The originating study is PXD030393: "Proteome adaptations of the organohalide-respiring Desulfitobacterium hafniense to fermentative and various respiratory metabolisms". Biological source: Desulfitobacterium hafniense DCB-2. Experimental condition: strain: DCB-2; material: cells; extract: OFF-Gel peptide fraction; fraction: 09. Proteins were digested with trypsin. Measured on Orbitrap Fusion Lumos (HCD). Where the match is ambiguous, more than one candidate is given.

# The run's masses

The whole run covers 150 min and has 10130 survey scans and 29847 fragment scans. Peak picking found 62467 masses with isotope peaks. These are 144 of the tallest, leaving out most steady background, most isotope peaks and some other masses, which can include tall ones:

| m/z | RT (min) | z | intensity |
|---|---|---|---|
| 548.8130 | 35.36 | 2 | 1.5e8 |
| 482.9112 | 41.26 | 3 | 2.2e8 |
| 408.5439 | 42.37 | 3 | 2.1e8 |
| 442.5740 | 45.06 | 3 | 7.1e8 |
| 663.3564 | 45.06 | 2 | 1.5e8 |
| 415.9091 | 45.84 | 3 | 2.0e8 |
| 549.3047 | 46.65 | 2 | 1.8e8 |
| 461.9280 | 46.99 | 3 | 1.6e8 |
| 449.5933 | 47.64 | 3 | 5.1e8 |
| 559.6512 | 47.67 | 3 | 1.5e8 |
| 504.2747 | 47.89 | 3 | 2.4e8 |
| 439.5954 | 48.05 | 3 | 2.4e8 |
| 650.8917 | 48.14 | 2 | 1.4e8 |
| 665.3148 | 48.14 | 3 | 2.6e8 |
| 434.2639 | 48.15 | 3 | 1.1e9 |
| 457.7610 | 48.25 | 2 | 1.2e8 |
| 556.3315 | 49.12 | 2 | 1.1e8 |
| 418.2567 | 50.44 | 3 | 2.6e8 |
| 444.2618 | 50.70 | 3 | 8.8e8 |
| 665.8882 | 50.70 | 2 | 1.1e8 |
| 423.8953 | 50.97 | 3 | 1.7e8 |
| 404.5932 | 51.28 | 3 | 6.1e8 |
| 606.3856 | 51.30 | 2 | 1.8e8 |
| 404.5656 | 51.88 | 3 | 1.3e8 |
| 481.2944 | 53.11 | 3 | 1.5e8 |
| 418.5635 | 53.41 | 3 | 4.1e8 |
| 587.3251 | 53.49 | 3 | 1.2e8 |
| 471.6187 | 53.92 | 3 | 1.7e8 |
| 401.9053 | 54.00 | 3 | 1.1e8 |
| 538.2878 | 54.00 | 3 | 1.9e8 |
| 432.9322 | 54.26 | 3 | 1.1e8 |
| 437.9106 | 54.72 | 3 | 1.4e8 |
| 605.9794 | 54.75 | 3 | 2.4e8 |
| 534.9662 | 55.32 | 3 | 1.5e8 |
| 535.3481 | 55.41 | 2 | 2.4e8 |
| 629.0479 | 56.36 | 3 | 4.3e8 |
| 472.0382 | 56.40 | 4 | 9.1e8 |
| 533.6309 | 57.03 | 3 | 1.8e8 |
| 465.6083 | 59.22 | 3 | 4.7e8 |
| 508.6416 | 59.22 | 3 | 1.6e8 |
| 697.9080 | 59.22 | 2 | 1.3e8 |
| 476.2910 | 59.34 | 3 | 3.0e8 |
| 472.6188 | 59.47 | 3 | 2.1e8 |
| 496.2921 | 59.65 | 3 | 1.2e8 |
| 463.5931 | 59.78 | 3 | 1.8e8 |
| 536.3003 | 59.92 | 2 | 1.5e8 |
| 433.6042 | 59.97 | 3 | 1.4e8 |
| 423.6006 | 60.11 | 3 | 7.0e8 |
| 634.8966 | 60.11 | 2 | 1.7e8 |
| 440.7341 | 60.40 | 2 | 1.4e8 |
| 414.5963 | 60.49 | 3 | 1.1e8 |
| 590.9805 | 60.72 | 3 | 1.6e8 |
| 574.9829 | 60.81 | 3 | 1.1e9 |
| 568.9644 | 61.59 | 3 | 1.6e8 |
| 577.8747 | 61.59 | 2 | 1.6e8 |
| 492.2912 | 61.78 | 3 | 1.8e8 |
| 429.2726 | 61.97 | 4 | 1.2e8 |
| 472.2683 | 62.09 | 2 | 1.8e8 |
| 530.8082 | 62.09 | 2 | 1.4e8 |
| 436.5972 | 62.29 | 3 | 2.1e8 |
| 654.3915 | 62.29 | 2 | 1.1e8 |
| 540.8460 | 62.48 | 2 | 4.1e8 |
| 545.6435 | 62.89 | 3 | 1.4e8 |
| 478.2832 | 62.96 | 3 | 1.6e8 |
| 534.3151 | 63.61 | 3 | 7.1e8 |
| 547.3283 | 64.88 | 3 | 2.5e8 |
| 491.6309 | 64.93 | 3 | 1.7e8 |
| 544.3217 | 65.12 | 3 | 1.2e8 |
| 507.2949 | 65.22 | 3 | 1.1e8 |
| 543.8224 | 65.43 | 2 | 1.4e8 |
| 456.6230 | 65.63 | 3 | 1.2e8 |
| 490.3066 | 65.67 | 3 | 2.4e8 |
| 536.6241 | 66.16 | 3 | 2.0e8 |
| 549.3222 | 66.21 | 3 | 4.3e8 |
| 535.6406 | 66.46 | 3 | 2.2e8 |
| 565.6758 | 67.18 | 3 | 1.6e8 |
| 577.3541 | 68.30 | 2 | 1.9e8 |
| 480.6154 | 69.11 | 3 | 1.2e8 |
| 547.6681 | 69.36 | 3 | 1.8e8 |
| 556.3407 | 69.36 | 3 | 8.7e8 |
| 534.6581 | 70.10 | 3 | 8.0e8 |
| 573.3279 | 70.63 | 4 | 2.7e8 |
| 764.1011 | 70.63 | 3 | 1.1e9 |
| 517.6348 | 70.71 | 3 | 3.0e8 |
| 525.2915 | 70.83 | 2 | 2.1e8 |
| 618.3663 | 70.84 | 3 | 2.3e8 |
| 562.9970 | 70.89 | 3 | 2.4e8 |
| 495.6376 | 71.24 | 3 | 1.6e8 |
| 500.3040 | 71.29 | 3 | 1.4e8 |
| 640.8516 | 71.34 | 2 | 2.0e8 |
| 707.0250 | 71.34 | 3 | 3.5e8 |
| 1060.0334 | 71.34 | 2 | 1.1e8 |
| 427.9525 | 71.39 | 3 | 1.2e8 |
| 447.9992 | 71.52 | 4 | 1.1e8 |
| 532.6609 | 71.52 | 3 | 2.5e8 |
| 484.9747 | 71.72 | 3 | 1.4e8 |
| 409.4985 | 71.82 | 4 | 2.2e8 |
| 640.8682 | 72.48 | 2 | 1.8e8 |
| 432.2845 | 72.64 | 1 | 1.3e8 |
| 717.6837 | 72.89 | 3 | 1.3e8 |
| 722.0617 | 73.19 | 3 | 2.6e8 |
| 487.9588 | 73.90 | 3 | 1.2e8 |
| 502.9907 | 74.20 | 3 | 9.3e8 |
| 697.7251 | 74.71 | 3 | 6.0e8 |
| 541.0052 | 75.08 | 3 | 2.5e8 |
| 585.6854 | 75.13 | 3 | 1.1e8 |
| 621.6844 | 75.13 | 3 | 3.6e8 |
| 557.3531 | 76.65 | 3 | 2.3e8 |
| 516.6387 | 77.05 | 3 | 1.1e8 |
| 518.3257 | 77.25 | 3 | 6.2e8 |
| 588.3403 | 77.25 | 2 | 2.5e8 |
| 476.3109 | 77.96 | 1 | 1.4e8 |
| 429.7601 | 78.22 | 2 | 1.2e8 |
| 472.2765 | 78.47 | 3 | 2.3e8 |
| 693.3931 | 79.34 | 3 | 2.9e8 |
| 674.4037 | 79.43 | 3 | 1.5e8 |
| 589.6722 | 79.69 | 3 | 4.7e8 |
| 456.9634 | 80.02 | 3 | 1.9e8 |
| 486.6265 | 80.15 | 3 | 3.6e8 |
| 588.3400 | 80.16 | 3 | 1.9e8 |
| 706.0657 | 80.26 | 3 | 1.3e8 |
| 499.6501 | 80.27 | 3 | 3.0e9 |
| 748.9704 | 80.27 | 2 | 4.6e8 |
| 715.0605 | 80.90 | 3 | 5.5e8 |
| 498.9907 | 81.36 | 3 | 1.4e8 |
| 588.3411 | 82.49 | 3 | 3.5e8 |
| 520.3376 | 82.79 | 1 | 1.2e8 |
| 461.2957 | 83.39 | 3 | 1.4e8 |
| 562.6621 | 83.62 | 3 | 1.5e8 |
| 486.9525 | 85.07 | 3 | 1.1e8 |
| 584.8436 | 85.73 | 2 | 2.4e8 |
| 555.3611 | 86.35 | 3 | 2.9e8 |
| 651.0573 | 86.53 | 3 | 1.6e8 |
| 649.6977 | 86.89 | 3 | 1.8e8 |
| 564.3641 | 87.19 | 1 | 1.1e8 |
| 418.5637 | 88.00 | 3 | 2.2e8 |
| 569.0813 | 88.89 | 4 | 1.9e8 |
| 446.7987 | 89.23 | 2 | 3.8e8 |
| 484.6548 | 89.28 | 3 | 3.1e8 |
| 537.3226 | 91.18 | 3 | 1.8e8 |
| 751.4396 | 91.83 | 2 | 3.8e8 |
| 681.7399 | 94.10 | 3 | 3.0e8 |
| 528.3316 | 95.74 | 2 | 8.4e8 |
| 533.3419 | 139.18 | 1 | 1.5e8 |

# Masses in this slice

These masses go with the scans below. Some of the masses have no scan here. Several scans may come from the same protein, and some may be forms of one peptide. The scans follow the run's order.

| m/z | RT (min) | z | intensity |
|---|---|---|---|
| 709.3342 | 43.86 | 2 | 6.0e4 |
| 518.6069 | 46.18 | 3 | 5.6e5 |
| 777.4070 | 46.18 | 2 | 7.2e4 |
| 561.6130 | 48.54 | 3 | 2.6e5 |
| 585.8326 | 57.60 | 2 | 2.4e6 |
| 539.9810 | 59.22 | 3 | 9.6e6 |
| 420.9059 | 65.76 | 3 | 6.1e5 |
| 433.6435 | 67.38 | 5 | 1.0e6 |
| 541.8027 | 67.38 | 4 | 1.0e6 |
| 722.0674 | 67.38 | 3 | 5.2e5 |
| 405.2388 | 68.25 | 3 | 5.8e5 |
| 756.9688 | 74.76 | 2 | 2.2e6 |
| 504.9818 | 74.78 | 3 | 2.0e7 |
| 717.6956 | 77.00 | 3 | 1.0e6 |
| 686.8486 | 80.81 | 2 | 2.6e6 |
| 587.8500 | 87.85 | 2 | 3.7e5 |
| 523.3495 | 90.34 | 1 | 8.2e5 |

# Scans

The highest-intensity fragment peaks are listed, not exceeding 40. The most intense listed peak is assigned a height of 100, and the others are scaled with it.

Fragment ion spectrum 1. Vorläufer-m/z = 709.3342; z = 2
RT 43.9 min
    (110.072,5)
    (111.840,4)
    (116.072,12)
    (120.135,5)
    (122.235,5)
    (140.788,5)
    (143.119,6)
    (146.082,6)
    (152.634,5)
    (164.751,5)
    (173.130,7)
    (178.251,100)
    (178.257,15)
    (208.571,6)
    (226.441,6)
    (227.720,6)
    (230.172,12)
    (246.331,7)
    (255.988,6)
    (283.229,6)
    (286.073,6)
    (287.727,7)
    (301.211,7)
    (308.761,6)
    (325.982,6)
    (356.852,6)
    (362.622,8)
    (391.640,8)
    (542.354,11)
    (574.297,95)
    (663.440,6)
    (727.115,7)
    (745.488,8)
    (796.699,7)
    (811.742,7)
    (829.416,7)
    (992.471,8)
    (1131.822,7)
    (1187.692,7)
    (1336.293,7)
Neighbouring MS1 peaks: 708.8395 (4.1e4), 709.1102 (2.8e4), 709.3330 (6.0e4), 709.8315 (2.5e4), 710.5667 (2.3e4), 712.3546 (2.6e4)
Match: unassigned

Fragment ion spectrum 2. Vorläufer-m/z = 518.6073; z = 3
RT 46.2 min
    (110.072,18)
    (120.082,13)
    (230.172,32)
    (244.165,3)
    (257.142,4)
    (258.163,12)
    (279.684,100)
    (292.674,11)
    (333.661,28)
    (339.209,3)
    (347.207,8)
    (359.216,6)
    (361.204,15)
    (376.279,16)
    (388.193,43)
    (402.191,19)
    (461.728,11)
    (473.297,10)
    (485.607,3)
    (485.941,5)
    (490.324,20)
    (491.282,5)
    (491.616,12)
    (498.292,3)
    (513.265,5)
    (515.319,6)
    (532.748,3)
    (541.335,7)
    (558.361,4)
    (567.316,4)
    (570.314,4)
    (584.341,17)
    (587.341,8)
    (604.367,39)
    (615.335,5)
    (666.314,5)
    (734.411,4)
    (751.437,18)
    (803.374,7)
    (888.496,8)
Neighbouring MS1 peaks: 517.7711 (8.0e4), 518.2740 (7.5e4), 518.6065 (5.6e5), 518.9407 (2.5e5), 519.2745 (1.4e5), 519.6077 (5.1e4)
Match: (tmt)-ERC(triox)HFNNK(tmt)
How sure: strong
Next best: none
Source protein: Global transcriptional regulator CodY (codY, B8FRG7)
Peak annotations: 604.37 is y3, 230.17 is tag ion, 333.66 is b3++, 490.32 is y2, 402.19 is b4++, 751.44 is y4, 110.07 is imm. H, 376.28 is y1, 120.08 is imm. F, 258.16 is b2++, 473.30 is y2-NH3, 888.50 is y5, 587.34 is y3-NH3, 803.37 is b4, 359.22 is b1, 515.32 is b2, 666.31 is b3, 734.41 is y4-NH3, 532.75 is b6++, 498.29 is b2-NH3

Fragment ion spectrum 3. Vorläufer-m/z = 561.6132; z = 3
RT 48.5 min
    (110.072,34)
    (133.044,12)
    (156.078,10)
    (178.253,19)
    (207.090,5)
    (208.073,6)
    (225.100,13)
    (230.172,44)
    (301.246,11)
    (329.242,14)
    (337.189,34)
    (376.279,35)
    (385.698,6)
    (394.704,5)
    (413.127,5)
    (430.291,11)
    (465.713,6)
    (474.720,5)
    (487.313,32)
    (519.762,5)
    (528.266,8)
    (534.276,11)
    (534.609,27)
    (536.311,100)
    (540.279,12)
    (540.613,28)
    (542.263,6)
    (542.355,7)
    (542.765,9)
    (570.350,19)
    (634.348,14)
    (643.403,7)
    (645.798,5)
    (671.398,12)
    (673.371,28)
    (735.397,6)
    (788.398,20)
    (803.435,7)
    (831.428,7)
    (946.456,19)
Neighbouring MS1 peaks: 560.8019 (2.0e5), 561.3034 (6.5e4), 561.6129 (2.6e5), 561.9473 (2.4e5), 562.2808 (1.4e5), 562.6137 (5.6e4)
Match: (tmt)-VTGM(ox)TC(cam)N(deam)HC(cam)K(tmt)
How sure: very strong
Next best: none
Source protein: Copper ion binding protein (Dhaf_3726, B8FRI2)
Peak annotations: 536.31 is y2, 230.17 is tag ion, 376.28 is y1, 337.19 is y3++, 110.07 is imm. H, 487.31 is b3, 673.37 is y3, 788.40 is y4, 946.46 is b7-CH4SO, 570.35 is b4-CH4SO, 329.24 is b1, 634.35 is b4, 133.04 is imm. C(cam), 540.28 is prec-CH4SO+++, 671.40 is b5-CH4SO, 301.25 is a1, 430.29 is b2, 831.43 is b6-CH4SO, 735.40 is b5, 394.70 is y4++, 474.72 is y5++, 413.13 is int C(cam)N(deam)H

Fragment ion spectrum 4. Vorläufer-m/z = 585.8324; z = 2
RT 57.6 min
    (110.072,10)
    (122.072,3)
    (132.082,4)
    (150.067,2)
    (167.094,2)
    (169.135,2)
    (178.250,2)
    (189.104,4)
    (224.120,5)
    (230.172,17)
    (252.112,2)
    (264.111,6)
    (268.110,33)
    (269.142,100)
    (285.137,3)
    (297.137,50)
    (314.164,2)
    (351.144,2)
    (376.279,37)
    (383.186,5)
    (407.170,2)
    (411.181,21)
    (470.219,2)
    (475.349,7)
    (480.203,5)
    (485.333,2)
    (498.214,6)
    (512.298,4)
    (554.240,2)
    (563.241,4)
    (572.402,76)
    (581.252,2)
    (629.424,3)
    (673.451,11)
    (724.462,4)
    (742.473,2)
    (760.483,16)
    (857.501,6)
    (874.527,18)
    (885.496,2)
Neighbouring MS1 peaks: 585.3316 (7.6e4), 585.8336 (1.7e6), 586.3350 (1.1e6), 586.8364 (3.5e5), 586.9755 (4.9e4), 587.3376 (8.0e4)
Match: not identified

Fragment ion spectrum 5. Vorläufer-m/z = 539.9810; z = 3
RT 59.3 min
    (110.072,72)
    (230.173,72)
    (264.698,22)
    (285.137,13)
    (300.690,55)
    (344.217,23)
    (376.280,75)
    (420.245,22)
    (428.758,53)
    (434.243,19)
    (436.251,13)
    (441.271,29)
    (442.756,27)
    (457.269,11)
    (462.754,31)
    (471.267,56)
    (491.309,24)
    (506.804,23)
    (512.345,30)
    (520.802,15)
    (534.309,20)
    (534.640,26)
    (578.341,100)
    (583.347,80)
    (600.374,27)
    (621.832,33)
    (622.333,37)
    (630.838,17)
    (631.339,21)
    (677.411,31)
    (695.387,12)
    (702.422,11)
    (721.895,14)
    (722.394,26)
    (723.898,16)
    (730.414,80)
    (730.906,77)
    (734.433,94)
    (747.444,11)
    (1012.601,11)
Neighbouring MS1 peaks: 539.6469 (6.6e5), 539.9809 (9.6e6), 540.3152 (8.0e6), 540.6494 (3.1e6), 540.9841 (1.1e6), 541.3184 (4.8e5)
Match: (tmt)-VRDFHGVSDK(tmt)
How sure: very strong
Next best: none
Source protein: Large ribosomal subunit protein uL5 (rplE, B8G1X8)
Peak annotations: 578.34 is y3, 734.43 is y5, 730.41 is b4-NH3, 583.35 is b3-NH3, 376.28 is y1, 230.17 is tag ion, 110.07 is imm. H, 471.27 is b6++, 300.69 is b3++, 622.33 is b9++ M+1, 621.83 is b9++, 462.75 is b6-NH3++, 677.41 is y4, 442.76 is b5++, 600.37 is b3, 534.64 is prec-NH3+++ M+1, 491.31 is y2, 534.31 is prec-NH3+++, 434.24 is b5-NH3++, 520.80 is b7++, 285.14 is int FH, 436.25 is y6++, 747.44 is b4

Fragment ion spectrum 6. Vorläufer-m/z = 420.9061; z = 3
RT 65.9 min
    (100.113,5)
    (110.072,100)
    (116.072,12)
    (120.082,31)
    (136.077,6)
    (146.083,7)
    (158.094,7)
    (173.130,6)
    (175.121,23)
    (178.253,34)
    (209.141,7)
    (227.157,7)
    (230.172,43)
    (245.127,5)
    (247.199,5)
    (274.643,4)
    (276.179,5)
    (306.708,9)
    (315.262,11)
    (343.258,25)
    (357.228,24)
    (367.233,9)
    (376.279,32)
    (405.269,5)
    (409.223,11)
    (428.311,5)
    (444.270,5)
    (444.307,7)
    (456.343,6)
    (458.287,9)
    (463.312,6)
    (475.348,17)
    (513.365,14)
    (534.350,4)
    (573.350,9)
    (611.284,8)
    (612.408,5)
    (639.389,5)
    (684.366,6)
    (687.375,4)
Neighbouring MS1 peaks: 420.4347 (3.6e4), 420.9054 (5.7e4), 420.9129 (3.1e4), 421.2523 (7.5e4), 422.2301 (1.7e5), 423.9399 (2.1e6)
Match: (tmt)-LIGHSDFSR
How sure: very strong
Next best: none
Source protein: histidine kinase (Dhaf_4780, B8FZ23)
Peak annotations: 110.07 is imm. H, 230.17 is tag ion, 120.08 is imm. F, 343.26 is b1, 175.12 is y1, 513.37 is b3, 315.26 is a1, 409.22 is y3, 611.28 is y5, 158.09 is y1-NH3, 456.34 is b2, 245.13 is y2-NH3

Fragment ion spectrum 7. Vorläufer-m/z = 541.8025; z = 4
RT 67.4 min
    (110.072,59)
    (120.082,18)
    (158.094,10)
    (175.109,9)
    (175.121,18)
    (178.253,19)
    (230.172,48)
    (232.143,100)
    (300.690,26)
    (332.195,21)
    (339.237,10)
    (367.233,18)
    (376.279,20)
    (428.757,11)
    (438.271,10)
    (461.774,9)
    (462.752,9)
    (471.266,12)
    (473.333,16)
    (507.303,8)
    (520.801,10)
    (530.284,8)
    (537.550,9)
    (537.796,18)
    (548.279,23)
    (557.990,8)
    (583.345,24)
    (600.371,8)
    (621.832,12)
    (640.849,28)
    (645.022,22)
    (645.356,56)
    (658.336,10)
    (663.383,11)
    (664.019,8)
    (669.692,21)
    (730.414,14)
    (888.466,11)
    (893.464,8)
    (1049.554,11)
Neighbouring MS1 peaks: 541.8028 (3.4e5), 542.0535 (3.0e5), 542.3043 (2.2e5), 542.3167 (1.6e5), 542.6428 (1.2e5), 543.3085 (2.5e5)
Compared with scan 5, the neutral mass is about 546.26 Da heavier. Recurring here: that scan's b3, b3++, b6++, b7++ and b9++.
Match: (tmt)-VRDFHGVSDK(tmt)AFDGR
How sure: very strong
Next best: none
Source protein: Large ribosomal subunit protein uL5 (rplE, B8G1X8)
Peak annotations: 232.14 is y2, 110.07 is imm. H, 230.17 is tag ion, 640.85 is y10++, 300.69 is b3++, 583.35 is b3-NH3, 645.02 is b13+++, 120.08 is imm. F, 537.80 is prec-NH3++++ M+1, 175.12 is y1, 730.41 is b4-NH3, 471.27 is b6++, 621.83 is b9++, 520.80 is b7++, 158.09 is y1-NH3, 461.77 is y6++, 537.55 is prec-NH3++++, 462.75 is b6-NH3++, 600.37 is b3

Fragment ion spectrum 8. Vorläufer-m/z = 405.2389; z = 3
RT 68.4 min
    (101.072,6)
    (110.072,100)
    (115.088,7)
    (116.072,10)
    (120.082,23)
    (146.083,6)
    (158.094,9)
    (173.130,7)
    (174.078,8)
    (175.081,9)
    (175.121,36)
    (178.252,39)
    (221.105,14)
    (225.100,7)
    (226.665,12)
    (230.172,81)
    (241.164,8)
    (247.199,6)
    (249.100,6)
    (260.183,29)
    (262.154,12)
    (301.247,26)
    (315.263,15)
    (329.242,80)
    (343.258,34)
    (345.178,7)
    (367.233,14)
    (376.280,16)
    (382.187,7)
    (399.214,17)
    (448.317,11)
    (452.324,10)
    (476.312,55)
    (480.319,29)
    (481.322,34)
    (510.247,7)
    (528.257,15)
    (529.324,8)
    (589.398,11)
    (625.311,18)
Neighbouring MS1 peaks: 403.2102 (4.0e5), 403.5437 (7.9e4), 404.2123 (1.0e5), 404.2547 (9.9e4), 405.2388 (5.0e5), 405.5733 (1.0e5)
Match: (tmt)-VFLPEHSR
How sure: very strong
Next best: none
Source protein: AAA ATPase (Dhaf_1718, B8FPV0)
Peak annotations: 110.07 is imm. H, 230.17 is tag ion, 329.24 is b1, 476.31 is b2, 175.12 is y1, 301.25 is a1, 120.08 is imm. F, 625.31 is y5, 399.21 is y3, 528.26 is y4, 262.15 is y2, 448.32 is a2, 589.40 is b3, 158.09 is y1-NH3, 225.10 is int HS, 382.19 is y3-NH3, 510.25 is y4-H2O

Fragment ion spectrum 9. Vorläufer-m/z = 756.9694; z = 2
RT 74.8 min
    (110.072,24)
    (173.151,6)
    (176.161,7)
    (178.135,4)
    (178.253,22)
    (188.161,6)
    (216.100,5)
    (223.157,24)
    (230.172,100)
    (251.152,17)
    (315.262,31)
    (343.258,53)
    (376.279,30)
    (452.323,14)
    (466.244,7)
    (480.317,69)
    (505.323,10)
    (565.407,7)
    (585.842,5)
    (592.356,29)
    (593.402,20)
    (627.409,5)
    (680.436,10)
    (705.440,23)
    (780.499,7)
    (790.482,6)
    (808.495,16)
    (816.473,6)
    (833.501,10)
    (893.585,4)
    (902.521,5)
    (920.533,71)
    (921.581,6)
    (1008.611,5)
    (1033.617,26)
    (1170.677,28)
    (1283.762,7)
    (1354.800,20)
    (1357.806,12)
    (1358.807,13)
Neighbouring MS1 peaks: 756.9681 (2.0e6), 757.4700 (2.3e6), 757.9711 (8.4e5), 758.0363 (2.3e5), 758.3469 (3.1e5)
Match: (tmt)-IHISQLSEK(tmt)
How sure: very strong
Next best: none
Source protein: 4-hydroxy-3-methylbut-2-enyl diphosphate reductase (ispH, B8G2Q3)
Peak annotations: 230.17 is tag ion, 920.53 is y6, 480.32 is b2, 343.26 is b1, 315.26 is a1, 376.28 is y1, 592.36 is y3, 1170.68 is y8, 1033.62 is y7, 223.16 is int HI-CO, 110.07 is imm. H, 705.44 is y4, 593.40 is b3, 251.15 is int HI, 808.50 is b5, 452.32 is a2, 680.44 is b4, 505.32 is y2, 833.50 is y5, 780.50 is a5, 466.24 is int HISQ, 565.41 is a3, 921.58 is b6, 816.47 is y5-NH3, 790.48 is b5-H2O, 902.52 is y6-H2O, 1008.61 is b7, 585.84 is y8++, 216.10 is int SQ, 893.59 is a6

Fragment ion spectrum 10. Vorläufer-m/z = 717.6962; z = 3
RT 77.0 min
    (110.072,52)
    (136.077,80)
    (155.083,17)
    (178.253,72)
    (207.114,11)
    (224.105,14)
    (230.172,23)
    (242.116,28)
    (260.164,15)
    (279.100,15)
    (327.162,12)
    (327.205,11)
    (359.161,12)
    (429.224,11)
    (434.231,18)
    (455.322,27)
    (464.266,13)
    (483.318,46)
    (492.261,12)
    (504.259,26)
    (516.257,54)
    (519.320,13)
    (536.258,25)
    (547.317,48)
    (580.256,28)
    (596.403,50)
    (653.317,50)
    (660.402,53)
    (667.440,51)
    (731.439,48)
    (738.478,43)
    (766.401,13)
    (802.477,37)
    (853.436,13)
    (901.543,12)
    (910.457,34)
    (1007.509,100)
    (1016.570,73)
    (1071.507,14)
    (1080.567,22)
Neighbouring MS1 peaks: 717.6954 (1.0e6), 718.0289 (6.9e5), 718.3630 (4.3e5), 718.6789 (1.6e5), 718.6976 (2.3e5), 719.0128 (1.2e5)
Match: (tmt)-M(ox)GIIAAYDPGSLHSNM(ox)GR
How sure: strong
Next best: none
Source protein: Triosephosphate isomerase (Dhaf_2635, B8FW49)
Peak annotations: 1007.51 is y10-CH4SO, 136.08 is imm. Y, 1016.57 is b8-CH4SO, 516.26 is y5-CH4SO, 660.40 is b4, 110.07 is imm. H, 667.44 is b5-CH4SO, 653.32 is y6-CH4SO, 596.40 is b4-CH4SO, 547.32 is b3, 731.44 is b5, 483.32 is b3-CH4SO, 738.48 is b6-CH4SO, 802.48 is b6, 910.46 is y9-CH4SO, 242.12 is int PGS, 580.26 is y5, 504.26 is y10-CH4SO++, 536.26 is y10++, 230.17 is tag ion, 1080.57 is b8, 434.23 is b2, 1071.51 is y10, 224.11 is int PGS-H2O, 766.40 is y7-CH4SO, 519.32 is a3, 853.44 is y8-CH4SO, 359.16 is y6++, 492.26 is int PGSLH, 327.16 is y6-CH4SO++, 901.54 is b7-CH4SO, 429.22 is y4-CH4SO

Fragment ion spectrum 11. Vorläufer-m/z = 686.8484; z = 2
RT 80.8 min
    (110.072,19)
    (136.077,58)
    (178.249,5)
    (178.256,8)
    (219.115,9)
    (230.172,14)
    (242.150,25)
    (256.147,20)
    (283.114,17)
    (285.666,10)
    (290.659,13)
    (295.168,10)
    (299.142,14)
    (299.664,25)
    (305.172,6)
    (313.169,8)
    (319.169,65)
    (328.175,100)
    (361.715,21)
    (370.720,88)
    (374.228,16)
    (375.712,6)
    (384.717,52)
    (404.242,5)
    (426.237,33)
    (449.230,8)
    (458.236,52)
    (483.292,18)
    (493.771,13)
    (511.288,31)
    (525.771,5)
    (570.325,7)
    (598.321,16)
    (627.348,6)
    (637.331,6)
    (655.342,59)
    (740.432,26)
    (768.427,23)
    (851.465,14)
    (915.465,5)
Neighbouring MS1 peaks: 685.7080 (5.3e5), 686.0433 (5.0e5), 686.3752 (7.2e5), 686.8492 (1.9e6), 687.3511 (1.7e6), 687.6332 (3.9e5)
Match: (tmt)-SGHSGIM(ox)YYI
How sure: very strong
Next best: none
Source protein: Transcriptional regulator, BadM/Rrf2 family (Dhaf_1145, B8G0Y9)
Peak annotations: 328.18 is b5++, 319.17 is b5-H2O++, 655.34 is b5, 136.08 is imm. Y, 458.24 is y3, 384.72 is b6++, 511.29 is b3, 740.43 is a6, 768.43 is b6, 110.07 is imm. H, 483.29 is a3, 598.32 is b4, 374.23 is b2, 230.17 is tag ion, 851.47 is b7-CH4SO, 295.17 is y2, 449.23 is b7-H2O++, 570.33 is a4, 375.71 is b6-H2O++, 627.35 is a5, 637.33 is b5-H2O, 915.47 is b7

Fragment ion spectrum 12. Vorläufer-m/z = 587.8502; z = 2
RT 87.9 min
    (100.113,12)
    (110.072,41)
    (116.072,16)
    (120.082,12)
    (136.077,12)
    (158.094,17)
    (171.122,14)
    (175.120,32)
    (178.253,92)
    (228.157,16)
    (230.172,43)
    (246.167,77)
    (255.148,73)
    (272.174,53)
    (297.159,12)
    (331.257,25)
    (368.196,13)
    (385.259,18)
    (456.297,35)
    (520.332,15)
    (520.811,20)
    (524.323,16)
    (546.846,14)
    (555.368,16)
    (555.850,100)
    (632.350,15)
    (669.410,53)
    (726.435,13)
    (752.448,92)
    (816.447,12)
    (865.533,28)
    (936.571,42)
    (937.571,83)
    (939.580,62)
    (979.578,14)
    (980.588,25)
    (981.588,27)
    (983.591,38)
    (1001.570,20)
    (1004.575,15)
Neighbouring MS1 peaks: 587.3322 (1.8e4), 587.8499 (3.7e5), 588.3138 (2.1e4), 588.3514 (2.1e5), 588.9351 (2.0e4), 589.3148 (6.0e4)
Match: (tmt)-LM(diox)NVALPR
How sure: strong
Next best: none
Source protein: Large ribosomal subunit protein uL5 (rplE, B8G1X8)
Peak annotations: 255.15 is y2-NH3, 669.41 is y6, 272.17 is y2, 230.17 is tag ion, 456.30 is y4, 175.12 is y1, 385.26 is y3, 158.09 is y1-NH3, 555.37 is y5

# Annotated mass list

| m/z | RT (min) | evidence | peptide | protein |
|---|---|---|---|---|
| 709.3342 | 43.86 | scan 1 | unknown | - |
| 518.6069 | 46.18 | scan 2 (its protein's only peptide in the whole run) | (tmt)-ERC(triox)HFNNK(tmt) | codY (rests on one peptide) |
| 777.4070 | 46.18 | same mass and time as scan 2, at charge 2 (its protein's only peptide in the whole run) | (tmt)-ERC(triox)HFNNK(tmt) | codY (rests on one peptide) |
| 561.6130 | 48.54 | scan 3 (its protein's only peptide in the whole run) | (tmt)-VTGM(ox)TC(cam)N(deam)HC(cam)K(tmt) | Copper ion binding protein (B8FRI2) (rests on one peptide) |
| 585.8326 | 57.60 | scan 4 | unknown | - |
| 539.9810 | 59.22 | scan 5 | (tmt)-VRDFHGVSDK(tmt) | rplE |
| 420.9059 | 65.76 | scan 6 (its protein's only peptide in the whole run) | (tmt)-LIGHSDFSR | histidine kinase (B8FZ23) (rests on one peptide) |
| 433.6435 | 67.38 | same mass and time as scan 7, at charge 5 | (tmt)-VRDFHGVSDK(tmt)AFDGR | rplE |
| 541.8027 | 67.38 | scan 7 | (tmt)-VRDFHGVSDK(tmt)AFDGR | rplE |
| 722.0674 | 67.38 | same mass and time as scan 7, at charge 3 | (tmt)-VRDFHGVSDK(tmt)AFDGR | rplE |
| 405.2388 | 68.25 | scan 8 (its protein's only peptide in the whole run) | (tmt)-VFLPEHSR | AAA ATPase (B8FPV0) (rests on one peptide) |
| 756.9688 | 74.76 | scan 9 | (tmt)-IHISQLSEK(tmt) | ispH |
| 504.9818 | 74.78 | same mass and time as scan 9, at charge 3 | (tmt)-IHISQLSEK(tmt) | ispH |
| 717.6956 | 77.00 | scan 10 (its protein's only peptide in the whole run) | (tmt)-M(ox)GIIAAYDPGSLHSNM(ox)GR | Triosephosphate isomerase (B8FW49) (rests on one peptide) |
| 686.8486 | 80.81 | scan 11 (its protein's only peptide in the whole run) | (tmt)-SGHSGIM(ox)YYI | Transcriptional regulator, BadM/Rrf2 family (B8G0Y9) (rests on one peptide) |
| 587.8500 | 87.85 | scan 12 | (tmt)-LM(diox)NVALPR | rplE |
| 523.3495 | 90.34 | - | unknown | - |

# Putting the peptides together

- Scans 5, 7 and 12: 3 peptides of Large ribosomal subunit protein uL5 (rplE, B8G1X8). These scans cover residues 103-125 of its 179 residues.